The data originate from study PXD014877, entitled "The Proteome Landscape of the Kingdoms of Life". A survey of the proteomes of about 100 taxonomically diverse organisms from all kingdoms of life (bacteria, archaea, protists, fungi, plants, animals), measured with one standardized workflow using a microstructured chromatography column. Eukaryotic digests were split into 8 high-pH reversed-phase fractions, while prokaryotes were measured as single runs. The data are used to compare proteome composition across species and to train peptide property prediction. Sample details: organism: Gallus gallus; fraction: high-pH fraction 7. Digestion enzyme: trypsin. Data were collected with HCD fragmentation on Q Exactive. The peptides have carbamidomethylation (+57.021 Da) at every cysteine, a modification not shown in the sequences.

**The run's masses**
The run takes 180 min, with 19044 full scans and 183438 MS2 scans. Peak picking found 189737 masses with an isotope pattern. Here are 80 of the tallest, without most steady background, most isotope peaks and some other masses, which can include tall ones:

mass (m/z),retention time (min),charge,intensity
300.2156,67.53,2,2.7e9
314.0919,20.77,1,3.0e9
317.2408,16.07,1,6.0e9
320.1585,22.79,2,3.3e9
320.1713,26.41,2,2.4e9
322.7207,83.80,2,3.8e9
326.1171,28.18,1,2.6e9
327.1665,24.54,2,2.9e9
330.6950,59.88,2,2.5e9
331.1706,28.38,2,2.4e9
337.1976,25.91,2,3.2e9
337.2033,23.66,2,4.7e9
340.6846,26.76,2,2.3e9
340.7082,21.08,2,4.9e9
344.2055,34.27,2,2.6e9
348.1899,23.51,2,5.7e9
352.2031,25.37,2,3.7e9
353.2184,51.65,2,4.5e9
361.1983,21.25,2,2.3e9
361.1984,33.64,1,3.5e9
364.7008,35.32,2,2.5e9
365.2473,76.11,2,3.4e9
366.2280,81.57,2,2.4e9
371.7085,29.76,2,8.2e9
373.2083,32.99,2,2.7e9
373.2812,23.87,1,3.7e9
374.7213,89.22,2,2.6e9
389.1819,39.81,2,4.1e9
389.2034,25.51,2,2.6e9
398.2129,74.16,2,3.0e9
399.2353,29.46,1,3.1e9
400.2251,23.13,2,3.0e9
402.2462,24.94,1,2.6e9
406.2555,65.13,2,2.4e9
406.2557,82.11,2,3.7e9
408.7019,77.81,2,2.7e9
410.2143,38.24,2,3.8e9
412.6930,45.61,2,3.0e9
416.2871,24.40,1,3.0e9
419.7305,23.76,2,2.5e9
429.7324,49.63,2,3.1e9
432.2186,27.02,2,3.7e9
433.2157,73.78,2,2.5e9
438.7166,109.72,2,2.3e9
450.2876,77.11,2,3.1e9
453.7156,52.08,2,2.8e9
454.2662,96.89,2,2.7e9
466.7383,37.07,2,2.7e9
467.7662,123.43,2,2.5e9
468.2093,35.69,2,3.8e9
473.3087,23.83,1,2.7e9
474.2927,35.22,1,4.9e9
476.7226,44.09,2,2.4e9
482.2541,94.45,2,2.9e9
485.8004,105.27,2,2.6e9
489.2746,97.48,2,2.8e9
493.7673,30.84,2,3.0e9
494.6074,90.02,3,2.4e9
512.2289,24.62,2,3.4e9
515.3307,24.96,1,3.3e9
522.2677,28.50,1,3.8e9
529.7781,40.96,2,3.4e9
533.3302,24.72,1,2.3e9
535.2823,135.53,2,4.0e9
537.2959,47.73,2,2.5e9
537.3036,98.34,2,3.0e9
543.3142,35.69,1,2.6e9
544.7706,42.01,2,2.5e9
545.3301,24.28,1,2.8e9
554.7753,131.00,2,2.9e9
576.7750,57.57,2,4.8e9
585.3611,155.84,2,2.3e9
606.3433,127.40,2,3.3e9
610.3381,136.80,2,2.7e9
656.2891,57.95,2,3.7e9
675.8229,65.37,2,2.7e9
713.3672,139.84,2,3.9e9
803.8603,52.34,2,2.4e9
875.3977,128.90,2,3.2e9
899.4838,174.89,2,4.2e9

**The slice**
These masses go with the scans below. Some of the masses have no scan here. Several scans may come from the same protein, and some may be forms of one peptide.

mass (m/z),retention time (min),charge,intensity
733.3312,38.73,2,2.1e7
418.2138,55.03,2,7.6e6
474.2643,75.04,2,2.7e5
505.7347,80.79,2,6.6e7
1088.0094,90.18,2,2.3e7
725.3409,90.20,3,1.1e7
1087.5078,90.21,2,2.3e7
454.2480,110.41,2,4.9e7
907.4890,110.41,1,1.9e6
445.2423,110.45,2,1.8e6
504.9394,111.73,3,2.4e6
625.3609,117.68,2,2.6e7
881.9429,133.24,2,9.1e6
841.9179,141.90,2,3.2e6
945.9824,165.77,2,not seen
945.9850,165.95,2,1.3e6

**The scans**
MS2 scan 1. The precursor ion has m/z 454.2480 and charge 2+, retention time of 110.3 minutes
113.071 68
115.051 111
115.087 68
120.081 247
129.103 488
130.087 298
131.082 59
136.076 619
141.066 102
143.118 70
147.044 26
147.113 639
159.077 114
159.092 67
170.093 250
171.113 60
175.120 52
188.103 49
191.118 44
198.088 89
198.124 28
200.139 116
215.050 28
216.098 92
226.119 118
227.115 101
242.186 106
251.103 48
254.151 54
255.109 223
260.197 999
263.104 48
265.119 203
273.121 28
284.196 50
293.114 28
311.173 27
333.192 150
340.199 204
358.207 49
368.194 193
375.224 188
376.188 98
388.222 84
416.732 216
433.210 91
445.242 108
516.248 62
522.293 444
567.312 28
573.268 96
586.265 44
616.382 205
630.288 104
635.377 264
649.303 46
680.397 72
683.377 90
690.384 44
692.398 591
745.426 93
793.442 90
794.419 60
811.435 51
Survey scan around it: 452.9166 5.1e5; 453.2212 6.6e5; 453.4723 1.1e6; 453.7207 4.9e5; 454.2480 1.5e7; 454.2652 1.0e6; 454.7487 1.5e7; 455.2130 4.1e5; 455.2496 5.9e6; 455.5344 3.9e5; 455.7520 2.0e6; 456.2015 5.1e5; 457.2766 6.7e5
Proposed peptide: GGTGLFDLK
Confidence: high, 85%
Other contenders: GGTGIFDLK - very low, 15%
Mass alone cannot separate the I and L versions.
Protein: DNA-directed RNA polymerase subunit (POLR1A, A0A8V0ZAD3)
Annotation, taking the likeliest candidate:
b2: 115.051
Imm-F: 120.081
y1-18: 129.103
y1-17: 130.087
internal-GT-28: 131.082
internal-GT-18: 141.066
internal-GL-28: 143.118
y1: 147.113
internal-GT: 159.077
internal-GL: 171.113
a3: 188.103
b3-18: 198.088
b3: 216.098
y2-18: 242.186
b4-18: 255.109
y2: 260.197
internal-FD: 263.104
b4: 273.121
b5-18: 368.194
y3: 375.224
internal-LFD: 376.188
y7-18^2: 388.222
y8-18^2: 416.732
internal-GLFD: 433.210
precursor-18^2: 445.242
y4: 522.293
b7-18: 630.288
y5: 635.377
y6: 692.398
y7: 793.442

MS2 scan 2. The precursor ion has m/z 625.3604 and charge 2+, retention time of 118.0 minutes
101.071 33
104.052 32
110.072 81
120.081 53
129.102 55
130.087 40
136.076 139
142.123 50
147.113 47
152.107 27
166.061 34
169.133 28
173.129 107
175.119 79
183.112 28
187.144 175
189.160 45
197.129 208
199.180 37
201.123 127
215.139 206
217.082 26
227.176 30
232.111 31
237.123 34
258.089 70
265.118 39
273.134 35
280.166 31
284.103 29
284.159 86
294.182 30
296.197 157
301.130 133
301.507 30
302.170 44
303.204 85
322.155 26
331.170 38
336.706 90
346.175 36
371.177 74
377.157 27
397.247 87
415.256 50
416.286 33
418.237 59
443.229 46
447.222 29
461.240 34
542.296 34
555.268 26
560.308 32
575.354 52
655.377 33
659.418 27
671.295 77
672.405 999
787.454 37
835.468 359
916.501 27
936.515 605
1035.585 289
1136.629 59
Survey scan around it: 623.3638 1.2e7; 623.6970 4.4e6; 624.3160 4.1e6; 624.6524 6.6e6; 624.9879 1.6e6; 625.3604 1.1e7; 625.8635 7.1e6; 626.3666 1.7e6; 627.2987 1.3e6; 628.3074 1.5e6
Proposed peptide: LTVTYPSTVLR
Confidence: very high, 99%
Protein: DNA-directed RNA polymerase subunit (POLR1A, A0A8V0ZAD3)
Annotation:
Imm-Y: 136.076
internal-TV-28: 173.129
y1: 175.119
internal-TV-18: 183.112
a2: 187.144
b2-18: 197.129
internal-TV: 201.123
b2: 215.139
internal-TY-28: 237.123
internal-TY: 265.118
internal-TVT-18: 284.159
b3-18: 296.197
internal-TVT: 302.170
y6^2: 336.706
b4-18: 397.247
b4: 415.256
y7^2: 418.237
internal-VTYP: 461.240
b5-18: 560.308
y5: 575.354
y6-17: 655.377
y6: 672.405
y7: 835.468
y8: 936.515
y9: 1035.585
y10: 1136.629

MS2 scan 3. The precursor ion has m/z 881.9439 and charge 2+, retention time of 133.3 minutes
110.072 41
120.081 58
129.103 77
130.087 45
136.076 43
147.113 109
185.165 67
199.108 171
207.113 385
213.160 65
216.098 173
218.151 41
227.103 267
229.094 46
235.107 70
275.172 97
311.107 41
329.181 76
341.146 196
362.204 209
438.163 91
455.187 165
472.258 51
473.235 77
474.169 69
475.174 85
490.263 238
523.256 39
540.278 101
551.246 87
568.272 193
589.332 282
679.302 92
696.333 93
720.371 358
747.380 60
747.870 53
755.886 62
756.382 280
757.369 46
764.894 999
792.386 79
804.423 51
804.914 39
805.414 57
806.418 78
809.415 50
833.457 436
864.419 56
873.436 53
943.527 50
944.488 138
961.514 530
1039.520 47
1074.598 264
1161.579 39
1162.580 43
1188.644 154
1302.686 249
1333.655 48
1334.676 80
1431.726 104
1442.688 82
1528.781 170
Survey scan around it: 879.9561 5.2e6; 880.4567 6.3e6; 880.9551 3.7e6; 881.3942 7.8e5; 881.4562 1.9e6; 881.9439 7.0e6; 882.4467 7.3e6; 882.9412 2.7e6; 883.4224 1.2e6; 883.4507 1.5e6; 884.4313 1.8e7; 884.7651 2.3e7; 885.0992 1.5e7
Proposed peptide: SFPENNLQLMVQSGAK
Confidence: very high, 99%
Protein: DNA-directed RNA polymerase subunit (POLR1A, A0A8V0ZAD3)
Annotation:
Imm-F: 120.081
y1-18: 129.103
y1-17: 130.087
y1: 147.113
internal-PE-28: 199.108
a2: 207.113
internal-QS: 216.098
y2: 218.151
internal-PE: 227.103
internal-NN: 229.094
b2: 235.107
y3: 275.172
internal-PEN: 341.146
y4: 362.204
internal-PENN: 455.187
internal-QLMV: 472.258
y5-17: 473.235
y5: 490.263
internal-PENNL: 568.272
y6: 589.332
internal-PENNLQ: 696.333
y7: 720.371
y14-18^2: 755.886
y14-17^2: 756.382
y14^2: 764.894
y8: 833.457
precursor-17^2: 873.436
y9-17: 944.488
y9: 961.514
y10: 1074.598
y11: 1188.644
y12: 1302.686
y13: 1431.726
y14: 1528.781

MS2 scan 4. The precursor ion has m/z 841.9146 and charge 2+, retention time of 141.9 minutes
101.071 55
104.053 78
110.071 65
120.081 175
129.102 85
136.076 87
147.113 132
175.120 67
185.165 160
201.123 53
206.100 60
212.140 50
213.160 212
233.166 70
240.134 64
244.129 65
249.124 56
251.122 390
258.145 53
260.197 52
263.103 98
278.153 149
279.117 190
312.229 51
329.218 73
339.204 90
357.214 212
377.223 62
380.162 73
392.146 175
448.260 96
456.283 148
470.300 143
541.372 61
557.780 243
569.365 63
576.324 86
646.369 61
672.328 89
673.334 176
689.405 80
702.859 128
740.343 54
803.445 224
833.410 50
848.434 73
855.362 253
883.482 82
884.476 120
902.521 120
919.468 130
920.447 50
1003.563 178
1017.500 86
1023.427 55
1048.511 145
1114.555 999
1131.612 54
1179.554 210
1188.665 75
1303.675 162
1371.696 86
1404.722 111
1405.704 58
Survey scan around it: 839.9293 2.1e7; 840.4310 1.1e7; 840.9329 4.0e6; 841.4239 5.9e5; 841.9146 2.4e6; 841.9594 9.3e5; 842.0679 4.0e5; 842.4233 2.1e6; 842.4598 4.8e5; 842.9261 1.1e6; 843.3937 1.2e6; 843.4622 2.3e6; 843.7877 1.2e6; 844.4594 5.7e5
Proposed peptide: MFTN[Deamidated]GQTVNLQAVMK
Confidence: very high, 98%
Protein: DNA-directed RNA polymerase subunit (POLR1A, A0A8V0ZAD3)
Annotation:
Imm-Q: 101.071
Imm-M: 104.053
Imm-F: 120.081
y1-18: 129.102
y1: 147.113
a2: 251.122
y2: 278.153
b2: 279.117
y3: 377.223
b3: 380.162
y4: 448.260
y5: 576.324
y6: 689.405
y13^2: 702.859
y7: 803.445
precursor-17^2: 833.410
y8: 902.521
y9: 1003.563
y10: 1131.612
y12: 1303.675
y13: 1404.722

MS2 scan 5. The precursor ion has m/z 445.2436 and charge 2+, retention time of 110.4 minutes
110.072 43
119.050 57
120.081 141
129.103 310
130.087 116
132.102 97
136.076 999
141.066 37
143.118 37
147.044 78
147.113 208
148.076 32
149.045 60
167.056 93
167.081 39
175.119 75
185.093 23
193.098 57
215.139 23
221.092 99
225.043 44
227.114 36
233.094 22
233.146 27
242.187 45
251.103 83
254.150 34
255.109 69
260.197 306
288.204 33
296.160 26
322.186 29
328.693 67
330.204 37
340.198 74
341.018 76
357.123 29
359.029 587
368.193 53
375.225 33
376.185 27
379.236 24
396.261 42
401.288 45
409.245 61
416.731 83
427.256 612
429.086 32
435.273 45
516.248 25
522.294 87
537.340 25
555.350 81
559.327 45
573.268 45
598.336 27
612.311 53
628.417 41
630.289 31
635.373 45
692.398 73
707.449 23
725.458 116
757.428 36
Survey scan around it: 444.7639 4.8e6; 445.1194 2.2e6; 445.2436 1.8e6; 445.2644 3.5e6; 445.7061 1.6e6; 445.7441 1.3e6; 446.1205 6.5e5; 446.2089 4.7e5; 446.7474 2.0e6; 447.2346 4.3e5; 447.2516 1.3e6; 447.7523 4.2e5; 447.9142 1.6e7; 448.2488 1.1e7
Compared with scan 1, the neutral mass is about 18.01 Da lighter. Recurring here: scan 1's y1, y2, y3, y4, y5 and y6. Moved by the same mass: that scan's b4 to 255.109.
Proposed peptide: GGT[Dehydrated]GLFDLK
Confidence: moderate, 80%
Other contenders: GGT[Dehydrated]GIFDLK - very low, 10%
Mass alone cannot separate the I and L versions.
Protein: DNA-directed RNA polymerase subunit (POLR1A, A0A8V0ZAD3)
Annotation, taking the likeliest candidate:
Imm-F: 120.081
y1-18: 129.103
y1-17: 130.087
y1: 147.113
a4: 227.114
y2-18: 242.187
internal-T[Dehydrated]GL: 254.150
b4: 255.109
y2: 260.197
a5: 340.198
b5: 368.193
y3: 375.225
internal-LFD: 376.185
y8^2: 416.731
y4: 522.294
b7: 630.289
y5: 635.373
y6: 692.398
y7-18: 757.428

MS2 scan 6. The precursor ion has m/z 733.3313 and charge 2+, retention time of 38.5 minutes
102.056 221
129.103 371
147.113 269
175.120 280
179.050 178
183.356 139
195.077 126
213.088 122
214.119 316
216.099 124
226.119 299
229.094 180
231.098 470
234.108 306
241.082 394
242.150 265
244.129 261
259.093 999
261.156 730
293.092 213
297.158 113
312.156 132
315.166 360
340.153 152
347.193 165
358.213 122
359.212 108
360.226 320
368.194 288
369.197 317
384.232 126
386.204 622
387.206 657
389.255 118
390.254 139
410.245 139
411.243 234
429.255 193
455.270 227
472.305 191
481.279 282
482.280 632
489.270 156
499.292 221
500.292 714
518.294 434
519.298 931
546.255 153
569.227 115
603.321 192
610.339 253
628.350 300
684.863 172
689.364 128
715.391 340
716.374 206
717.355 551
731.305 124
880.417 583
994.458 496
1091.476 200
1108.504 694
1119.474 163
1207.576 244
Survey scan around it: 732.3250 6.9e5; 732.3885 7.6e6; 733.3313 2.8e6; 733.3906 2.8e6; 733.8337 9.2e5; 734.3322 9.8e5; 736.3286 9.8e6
Proposed peptide: EEVNNYNNEVNK
Confidence: very high, 99%
Protein: DNA-directed RNA polymerase subunit (POLR1A, A0A8V0ZAD3)
Annotation:
a1: 102.056
y1-18: 129.103
y1: 147.113
a2: 231.098
b2-18: 241.082
y2-17: 244.129
b2: 259.093
y2: 261.156
b3-18: 340.153
y3: 360.226
y4: 489.270
b5-17: 569.227
y6: 717.355
b6-18: 731.305
y7: 880.417
y8: 994.458
y9-17: 1091.476
y9: 1108.504
y10: 1207.576

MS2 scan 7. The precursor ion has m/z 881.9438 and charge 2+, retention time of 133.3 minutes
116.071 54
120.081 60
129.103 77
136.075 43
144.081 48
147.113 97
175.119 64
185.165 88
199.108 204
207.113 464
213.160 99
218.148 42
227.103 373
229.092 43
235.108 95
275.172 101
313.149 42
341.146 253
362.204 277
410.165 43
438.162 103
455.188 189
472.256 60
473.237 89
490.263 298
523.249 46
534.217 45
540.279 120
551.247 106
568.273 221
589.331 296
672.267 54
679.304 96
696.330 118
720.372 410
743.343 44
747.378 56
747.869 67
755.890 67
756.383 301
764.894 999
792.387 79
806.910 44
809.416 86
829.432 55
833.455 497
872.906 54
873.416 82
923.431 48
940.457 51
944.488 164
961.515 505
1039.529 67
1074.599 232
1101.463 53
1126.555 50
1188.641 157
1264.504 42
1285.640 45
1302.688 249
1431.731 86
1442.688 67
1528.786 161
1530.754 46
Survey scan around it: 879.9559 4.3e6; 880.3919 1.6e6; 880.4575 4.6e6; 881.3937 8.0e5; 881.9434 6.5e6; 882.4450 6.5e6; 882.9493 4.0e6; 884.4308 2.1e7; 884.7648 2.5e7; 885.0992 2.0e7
Same precursor as scan 3 and at about the same time. The peaks in common include that scan's y8, y9, y10, y11, y12, y13, y14 and y14^2.
Proposed peptide: SFPENNLQLMVQSGAK
Confidence: very high, 99%
Protein: DNA-directed RNA polymerase subunit (POLR1A, A0A8V0ZAD3)
Annotation:
Imm-F: 120.081
y1-18: 129.103
y1: 147.113
internal-PE-28: 199.108
a2: 207.113
y2: 218.148
internal-PE: 227.103
internal-NN: 229.092
b2: 235.108
y3: 275.172
internal-PEN: 341.146
y4: 362.204
internal-PENN: 455.188
y5-18: 472.256
y5-17: 473.237
y5: 490.263
internal-PENNL: 568.273
y6: 589.331
b6-17: 672.267
internal-PENNLQ: 696.330
y7: 720.372
y14-18^2: 755.890
y14-17^2: 756.383
y14^2: 764.894
y8: 833.455
y9-17: 944.488
y9: 961.515
y10: 1074.599
y11: 1188.641
y12: 1302.688
y13: 1431.731
y14: 1528.786

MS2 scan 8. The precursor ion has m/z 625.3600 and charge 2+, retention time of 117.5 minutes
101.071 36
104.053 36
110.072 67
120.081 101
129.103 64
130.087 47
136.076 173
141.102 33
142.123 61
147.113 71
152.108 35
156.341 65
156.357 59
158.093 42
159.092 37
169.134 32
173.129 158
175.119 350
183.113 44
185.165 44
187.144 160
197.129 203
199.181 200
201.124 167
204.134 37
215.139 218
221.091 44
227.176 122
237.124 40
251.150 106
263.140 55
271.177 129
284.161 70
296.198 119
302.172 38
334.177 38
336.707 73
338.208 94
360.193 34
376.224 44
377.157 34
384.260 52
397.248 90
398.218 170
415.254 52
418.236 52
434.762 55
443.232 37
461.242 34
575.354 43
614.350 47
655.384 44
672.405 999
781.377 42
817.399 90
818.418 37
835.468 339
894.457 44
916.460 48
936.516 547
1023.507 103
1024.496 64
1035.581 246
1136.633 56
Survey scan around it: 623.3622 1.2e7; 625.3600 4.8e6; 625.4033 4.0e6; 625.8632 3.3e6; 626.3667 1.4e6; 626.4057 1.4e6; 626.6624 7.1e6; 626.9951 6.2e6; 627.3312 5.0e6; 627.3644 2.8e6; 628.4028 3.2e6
The same precursor as scan 2. The peaks in common include scan 2's y5, y6, y6^2, y7, y7^2, y8, y9 and y10.
Proposed peptide: LTVTYPSTVLR
Confidence: very high, 99%
Protein: DNA-directed RNA polymerase subunit (POLR1A, A0A8V0ZAD3)
Annotation:
Imm-Y: 136.076
y1-17: 158.093
internal-TV-28: 173.129
y1: 175.119
internal-TV-18: 183.113
a2: 187.144
b2-18: 197.129
internal-TV: 201.124
b2: 215.139
y2-17: 271.177
internal-TVT-18: 284.161
b3-18: 296.198
internal-TVT: 302.172
y6^2: 336.707
b4-18: 397.248
b4: 415.254
y7^2: 418.236
internal-VTYP: 461.242
y5: 575.354
y6-17: 655.384
y6: 672.405
y7: 835.468
y8: 936.516
y9: 1035.581
y10: 1136.633

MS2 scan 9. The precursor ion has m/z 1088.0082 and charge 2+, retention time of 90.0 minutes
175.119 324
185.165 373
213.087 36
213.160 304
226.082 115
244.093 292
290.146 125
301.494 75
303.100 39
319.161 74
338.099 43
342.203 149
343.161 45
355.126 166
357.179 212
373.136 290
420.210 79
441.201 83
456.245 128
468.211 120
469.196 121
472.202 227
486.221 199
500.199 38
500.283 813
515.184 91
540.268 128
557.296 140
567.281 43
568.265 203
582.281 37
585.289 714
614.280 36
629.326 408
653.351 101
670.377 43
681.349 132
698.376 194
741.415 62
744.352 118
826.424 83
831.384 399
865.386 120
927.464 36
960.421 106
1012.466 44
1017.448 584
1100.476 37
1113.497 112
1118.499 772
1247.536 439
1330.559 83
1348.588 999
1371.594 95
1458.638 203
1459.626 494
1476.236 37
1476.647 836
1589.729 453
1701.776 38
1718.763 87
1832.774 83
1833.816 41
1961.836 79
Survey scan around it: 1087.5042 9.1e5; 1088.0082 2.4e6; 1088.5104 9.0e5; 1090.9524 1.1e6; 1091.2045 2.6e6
Proposed peptide: IVENEIQTETGESDEPLDR selected as M+1
Confidence: very high, 99%
Protein: DNA-directed RNA polymerase subunit (POLR1A, A0A8V0ZAD3)
Annotation:
y1: 175.119
a2: 185.165
b2: 213.160
internal-EN-18: 226.082
internal-EN: 244.093
y2: 290.146
b3: 342.203
internal-VEN: 343.161
internal-ENE-18: 355.126
internal-NEI: 357.179
internal-ENE: 373.136
b4: 456.245
internal-VENE: 472.202
internal-ENEI: 486.221
y4: 500.283
a5: 557.296
b5-18: 567.281
b5-17: 568.265
b5: 585.289
y5: 629.326
a6: 670.377
b6-17: 681.349
b6: 698.376
y6: 744.352
b7: 826.424
y7: 831.384
y8: 960.421
y9: 1017.448
y10-18: 1100.476
y10: 1118.499
y11: 1247.536
y12: 1348.588
y13-18: 1458.638
y13-17: 1459.626
y13: 1476.647
y14: 1589.729
y15: 1718.763

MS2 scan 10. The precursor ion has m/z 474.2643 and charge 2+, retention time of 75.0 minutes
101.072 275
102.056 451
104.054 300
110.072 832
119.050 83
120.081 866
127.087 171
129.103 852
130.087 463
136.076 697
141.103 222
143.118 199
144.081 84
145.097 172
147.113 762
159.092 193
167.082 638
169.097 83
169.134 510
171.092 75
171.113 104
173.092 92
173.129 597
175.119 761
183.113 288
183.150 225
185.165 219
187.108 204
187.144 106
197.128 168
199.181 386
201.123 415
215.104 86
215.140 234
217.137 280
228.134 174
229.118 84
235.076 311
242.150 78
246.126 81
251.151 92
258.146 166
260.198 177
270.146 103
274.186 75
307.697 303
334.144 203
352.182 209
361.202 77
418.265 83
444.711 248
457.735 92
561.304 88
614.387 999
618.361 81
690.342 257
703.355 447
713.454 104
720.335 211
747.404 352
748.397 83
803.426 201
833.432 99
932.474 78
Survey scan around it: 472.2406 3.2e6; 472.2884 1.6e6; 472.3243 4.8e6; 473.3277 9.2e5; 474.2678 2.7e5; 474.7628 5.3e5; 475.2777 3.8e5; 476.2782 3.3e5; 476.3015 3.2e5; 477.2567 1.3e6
Proposed peptide: M[Oxidation]SVPVLGTK
Confidence: high, 95%
Protein: DNA-directed RNA polymerase subunit (POLR1A, A0A8V0ZAD3)
Annotation:
Imm-M: 104.054
y1-18: 129.103
y1-17: 130.087
y1: 147.113
y4-17^2: 201.123
b2: 235.076
b3-64: 270.146
y6^2: 307.697
b3: 334.144
y4: 418.265
y6: 614.387
y7: 713.454

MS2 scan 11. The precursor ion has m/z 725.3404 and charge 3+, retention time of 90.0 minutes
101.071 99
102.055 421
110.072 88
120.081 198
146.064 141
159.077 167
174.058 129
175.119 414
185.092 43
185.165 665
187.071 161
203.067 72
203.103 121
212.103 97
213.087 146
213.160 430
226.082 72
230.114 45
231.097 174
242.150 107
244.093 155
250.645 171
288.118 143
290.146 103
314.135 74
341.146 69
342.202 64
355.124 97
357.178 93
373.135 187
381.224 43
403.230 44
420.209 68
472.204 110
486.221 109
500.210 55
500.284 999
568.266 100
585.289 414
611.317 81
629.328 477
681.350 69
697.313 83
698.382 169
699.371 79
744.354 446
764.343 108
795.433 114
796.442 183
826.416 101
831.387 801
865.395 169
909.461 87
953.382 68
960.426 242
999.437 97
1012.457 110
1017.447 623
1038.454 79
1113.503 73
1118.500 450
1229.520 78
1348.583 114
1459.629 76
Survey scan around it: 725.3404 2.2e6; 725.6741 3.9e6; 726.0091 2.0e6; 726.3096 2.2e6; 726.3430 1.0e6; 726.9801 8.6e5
Proposed peptide: IVENEIQTETGESDEPLDR
Confidence: very high, 99%
Protein: DNA-directed RNA polymerase subunit (POLR1A, A0A8V0ZAD3)
Annotation:
Imm-Q: 101.071
Imm-E: 102.055
internal-TG: 159.077
y1: 175.119
a2: 185.165
internal-GE: 187.071
internal-SD: 203.067
internal-TE-28: 203.103
internal-QT-18: 212.103
internal-TE-18: 213.087
b2: 213.160
internal-EN-18: 226.082
internal-QT: 230.114
internal-TE: 231.097
internal-IQ: 242.150
internal-EN: 244.093
y4^2: 250.645
internal-ETG: 288.118
y2: 290.146
b3: 342.202
internal-ENE-18: 355.124
internal-NEI: 357.178
internal-ENE: 373.135
y3: 403.230
y8-17^2: 472.204
internal-ENEI: 486.221
y4: 500.284
b5-17: 568.266
b5: 585.289
y5-18: 611.317
y5: 629.328
b6-17: 681.350
y6: 744.354
y7: 831.387
b8-18: 909.461
y8: 960.426
y9-18: 999.437
y9: 1017.447
y10: 1118.500
y11-18: 1229.520
y12: 1348.583
y13-17: 1459.629

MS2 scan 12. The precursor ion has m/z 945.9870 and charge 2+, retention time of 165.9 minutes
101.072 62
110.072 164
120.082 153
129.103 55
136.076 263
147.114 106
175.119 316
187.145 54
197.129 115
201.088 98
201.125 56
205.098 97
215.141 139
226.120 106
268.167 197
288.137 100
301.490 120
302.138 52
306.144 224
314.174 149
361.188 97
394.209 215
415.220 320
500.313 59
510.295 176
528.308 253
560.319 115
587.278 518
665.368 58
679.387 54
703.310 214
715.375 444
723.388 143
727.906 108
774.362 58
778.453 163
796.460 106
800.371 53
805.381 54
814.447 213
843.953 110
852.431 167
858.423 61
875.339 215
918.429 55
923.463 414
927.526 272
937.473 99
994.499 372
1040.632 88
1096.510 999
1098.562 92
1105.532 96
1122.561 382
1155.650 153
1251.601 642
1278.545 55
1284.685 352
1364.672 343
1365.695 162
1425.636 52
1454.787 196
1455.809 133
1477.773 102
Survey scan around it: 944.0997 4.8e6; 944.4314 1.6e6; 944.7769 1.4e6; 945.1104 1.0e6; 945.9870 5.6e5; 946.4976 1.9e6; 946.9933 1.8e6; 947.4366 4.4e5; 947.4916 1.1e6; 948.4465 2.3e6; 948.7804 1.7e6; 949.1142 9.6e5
Proposed peptide: GFTMGIEDILVKPEADR
Confidence: very high, 99%
Protein: DNA-directed RNA polymerase subunit (POLR1A, A0A8V0ZAD3)
Annotation:
Imm-F: 120.082
y1: 175.119
b2: 205.098
b3-18: 288.137
b3: 306.144
y3: 361.188
y5: 587.278
y6: 715.375
y13^2: 727.906
y7: 814.447
y15^2: 843.953
y8: 927.526
precursor-17^2: 937.473
y10: 1155.650
y11: 1284.685
y13: 1454.787

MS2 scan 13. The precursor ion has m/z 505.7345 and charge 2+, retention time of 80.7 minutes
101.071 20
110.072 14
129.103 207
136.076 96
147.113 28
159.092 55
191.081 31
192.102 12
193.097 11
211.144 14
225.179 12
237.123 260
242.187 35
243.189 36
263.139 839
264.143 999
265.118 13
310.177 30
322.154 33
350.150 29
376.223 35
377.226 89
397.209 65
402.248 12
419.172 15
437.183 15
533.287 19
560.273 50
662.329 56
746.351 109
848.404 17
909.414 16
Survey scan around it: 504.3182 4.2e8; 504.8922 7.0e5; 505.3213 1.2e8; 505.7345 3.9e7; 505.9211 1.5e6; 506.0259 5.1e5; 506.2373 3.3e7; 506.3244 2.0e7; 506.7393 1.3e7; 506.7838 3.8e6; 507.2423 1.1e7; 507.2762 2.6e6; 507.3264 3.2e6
Proposed peptide: TYWYSYK
Confidence: very high, 99%
Protein: Large ribosomal subunit protein uL29m (MRPL47, A0A8V0Z4N6)
Annotation:
y1-18: 129.103
Imm-Y: 136.076
y1: 147.113
Imm-W: 159.092
a2: 237.123
b2: 265.118
y2: 310.177
y3: 397.209
internal-WYS-18: 419.172
internal-WYS: 437.183
y4: 560.273
y5: 746.351
y6: 909.414

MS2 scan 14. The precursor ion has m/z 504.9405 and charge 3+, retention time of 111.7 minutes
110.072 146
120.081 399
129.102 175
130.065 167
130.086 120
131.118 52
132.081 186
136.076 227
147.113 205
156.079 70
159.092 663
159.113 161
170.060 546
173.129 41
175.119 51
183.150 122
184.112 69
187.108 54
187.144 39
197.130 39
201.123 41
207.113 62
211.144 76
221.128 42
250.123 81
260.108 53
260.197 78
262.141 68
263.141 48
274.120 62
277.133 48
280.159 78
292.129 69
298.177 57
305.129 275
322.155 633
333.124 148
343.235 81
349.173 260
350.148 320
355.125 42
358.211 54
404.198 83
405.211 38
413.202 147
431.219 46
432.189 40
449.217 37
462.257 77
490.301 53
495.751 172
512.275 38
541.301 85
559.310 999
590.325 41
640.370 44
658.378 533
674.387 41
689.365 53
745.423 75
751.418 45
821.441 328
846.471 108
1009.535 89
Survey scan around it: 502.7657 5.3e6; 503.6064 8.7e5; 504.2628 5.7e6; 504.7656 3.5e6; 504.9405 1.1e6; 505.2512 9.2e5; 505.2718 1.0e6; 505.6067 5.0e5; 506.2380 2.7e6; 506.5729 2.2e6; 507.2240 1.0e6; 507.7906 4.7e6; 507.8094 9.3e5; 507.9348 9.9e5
Proposed peptide: VSFGLYTAEEIRK
Confidence: very high, 98%
Protein: DNA-directed RNA polymerase subunit (POLR1A, A0A8V0ZAD3)
Annotation:
Imm-F: 120.081
y1-18: 129.102
y1-17: 130.086
Imm-Y: 136.076
y1: 147.113
a2: 159.113
b2: 187.108
y10^2: 590.325
y5: 674.387
y6: 745.423
y7: 846.471
y8: 1009.535

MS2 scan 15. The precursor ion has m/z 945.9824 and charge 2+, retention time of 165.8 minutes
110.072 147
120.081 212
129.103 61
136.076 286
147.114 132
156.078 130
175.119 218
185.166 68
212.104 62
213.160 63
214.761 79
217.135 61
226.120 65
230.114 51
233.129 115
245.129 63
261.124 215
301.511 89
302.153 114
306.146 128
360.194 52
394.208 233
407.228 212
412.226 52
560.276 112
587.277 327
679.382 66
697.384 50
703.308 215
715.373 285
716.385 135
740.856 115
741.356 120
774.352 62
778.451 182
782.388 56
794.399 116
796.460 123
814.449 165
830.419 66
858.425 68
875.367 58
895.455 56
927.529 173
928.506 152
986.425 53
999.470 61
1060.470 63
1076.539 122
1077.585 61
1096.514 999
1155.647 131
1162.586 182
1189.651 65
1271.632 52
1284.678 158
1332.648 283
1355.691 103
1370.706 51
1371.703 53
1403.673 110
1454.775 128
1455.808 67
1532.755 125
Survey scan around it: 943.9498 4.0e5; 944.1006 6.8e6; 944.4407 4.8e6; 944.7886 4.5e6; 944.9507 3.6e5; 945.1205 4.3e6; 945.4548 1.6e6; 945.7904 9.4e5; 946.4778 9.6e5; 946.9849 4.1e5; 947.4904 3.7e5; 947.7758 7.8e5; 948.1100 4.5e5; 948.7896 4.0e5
Same precursor as scan 12 and at about the same time. The peaks in common include scan 12's y1, y5, y6, y7, y8, y10, y11 and y13.
Proposed peptide: GFTMGIEDILVKPEADR
Confidence: very high, 99%
Protein: DNA-directed RNA polymerase subunit (POLR1A, A0A8V0ZAD3)
Annotation:
Imm-F: 120.081
y1: 175.119
internal-MGI: 302.153
b3: 306.146
y5: 587.277
y6: 715.373
y7: 814.449
y8: 927.529
y10: 1155.647
y11: 1284.678
y13: 1454.775

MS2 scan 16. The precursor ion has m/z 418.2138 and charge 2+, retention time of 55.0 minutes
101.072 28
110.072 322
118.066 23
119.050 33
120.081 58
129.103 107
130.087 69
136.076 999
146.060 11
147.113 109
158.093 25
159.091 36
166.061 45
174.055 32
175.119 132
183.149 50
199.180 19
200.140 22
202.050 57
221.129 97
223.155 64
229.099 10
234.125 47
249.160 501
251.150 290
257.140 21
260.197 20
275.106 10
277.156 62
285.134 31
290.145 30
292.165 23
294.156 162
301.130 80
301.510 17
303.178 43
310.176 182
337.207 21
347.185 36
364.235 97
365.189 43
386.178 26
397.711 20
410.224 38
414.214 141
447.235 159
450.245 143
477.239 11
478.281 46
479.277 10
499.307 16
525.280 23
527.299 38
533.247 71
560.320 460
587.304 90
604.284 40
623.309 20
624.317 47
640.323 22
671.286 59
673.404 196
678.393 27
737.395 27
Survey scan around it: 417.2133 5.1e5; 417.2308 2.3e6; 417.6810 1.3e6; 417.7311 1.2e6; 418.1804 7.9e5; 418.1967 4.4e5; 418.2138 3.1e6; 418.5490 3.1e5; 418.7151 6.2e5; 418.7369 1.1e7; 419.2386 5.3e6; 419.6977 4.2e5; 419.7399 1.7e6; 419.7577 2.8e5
Proposed peptide: TFHFAGR
Confidence: high, 95%
Protein: DNA-directed RNA polymerase subunit (POLR1A, A0A8V0ZAD3) (or a close relative)
Annotation:
Imm-H: 110.072
Imm-F: 120.081
y1-17: 158.093
y1: 175.119
a2: 221.129
y5^2: 294.156
y3: 303.178
b3: 386.178
y4: 450.245
b4: 533.247
y5: 587.304
b5: 604.284

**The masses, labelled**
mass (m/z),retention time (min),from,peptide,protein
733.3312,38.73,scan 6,EEVNNYNNEVNK,POLR1A
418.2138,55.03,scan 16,TFHFAGR,POLR1A (or a close relative)
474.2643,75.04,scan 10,M[Oxidation]SVPVLGTK,POLR1A
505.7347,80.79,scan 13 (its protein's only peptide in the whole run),TYWYSYK,MRPL47 (rests on one peptide)
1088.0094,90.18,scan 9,IVENEIQTETGESDEPLDR selected as M+1,POLR1A
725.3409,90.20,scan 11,IVENEIQTETGESDEPLDR,POLR1A
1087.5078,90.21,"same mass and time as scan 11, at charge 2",IVENEIQTETGESDEPLDR,POLR1A
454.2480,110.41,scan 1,GGTGLFDLK,POLR1A
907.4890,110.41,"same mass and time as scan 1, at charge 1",GGTGLFDLK,POLR1A
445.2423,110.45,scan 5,GGT[Dehydrated]GLFDLK (I or L uncertain),POLR1A
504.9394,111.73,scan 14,VSFGLYTAEEIRK,POLR1A
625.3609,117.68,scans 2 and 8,LTVTYPSTVLR,POLR1A
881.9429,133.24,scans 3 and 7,SFPENNLQLMVQSGAK,POLR1A
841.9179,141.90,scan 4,MFTN[Deamidated]GQTVNLQAVMK,POLR1A
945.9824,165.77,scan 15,GFTMGIEDILVKPEADR,POLR1A
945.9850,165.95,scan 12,GFTMGIEDILVKPEADR,POLR1A

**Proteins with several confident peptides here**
- Scans 1, 2, 3, 4, 5, 6, 7, 8, 9, 10, 11, 12, 14, 15 and 16: 10 peptides of DNA-directed RNA polymerase subunit (POLR1A, A0A8V0ZAD3). These scans cover residues 15-27, 223-233, 320-334, 356-374, 793-809, 866-877, 887-902, 1229-1235, 1263-1271 and 1698-1706 of its 1710 residues. 1 of the peptides could also come from a close relative.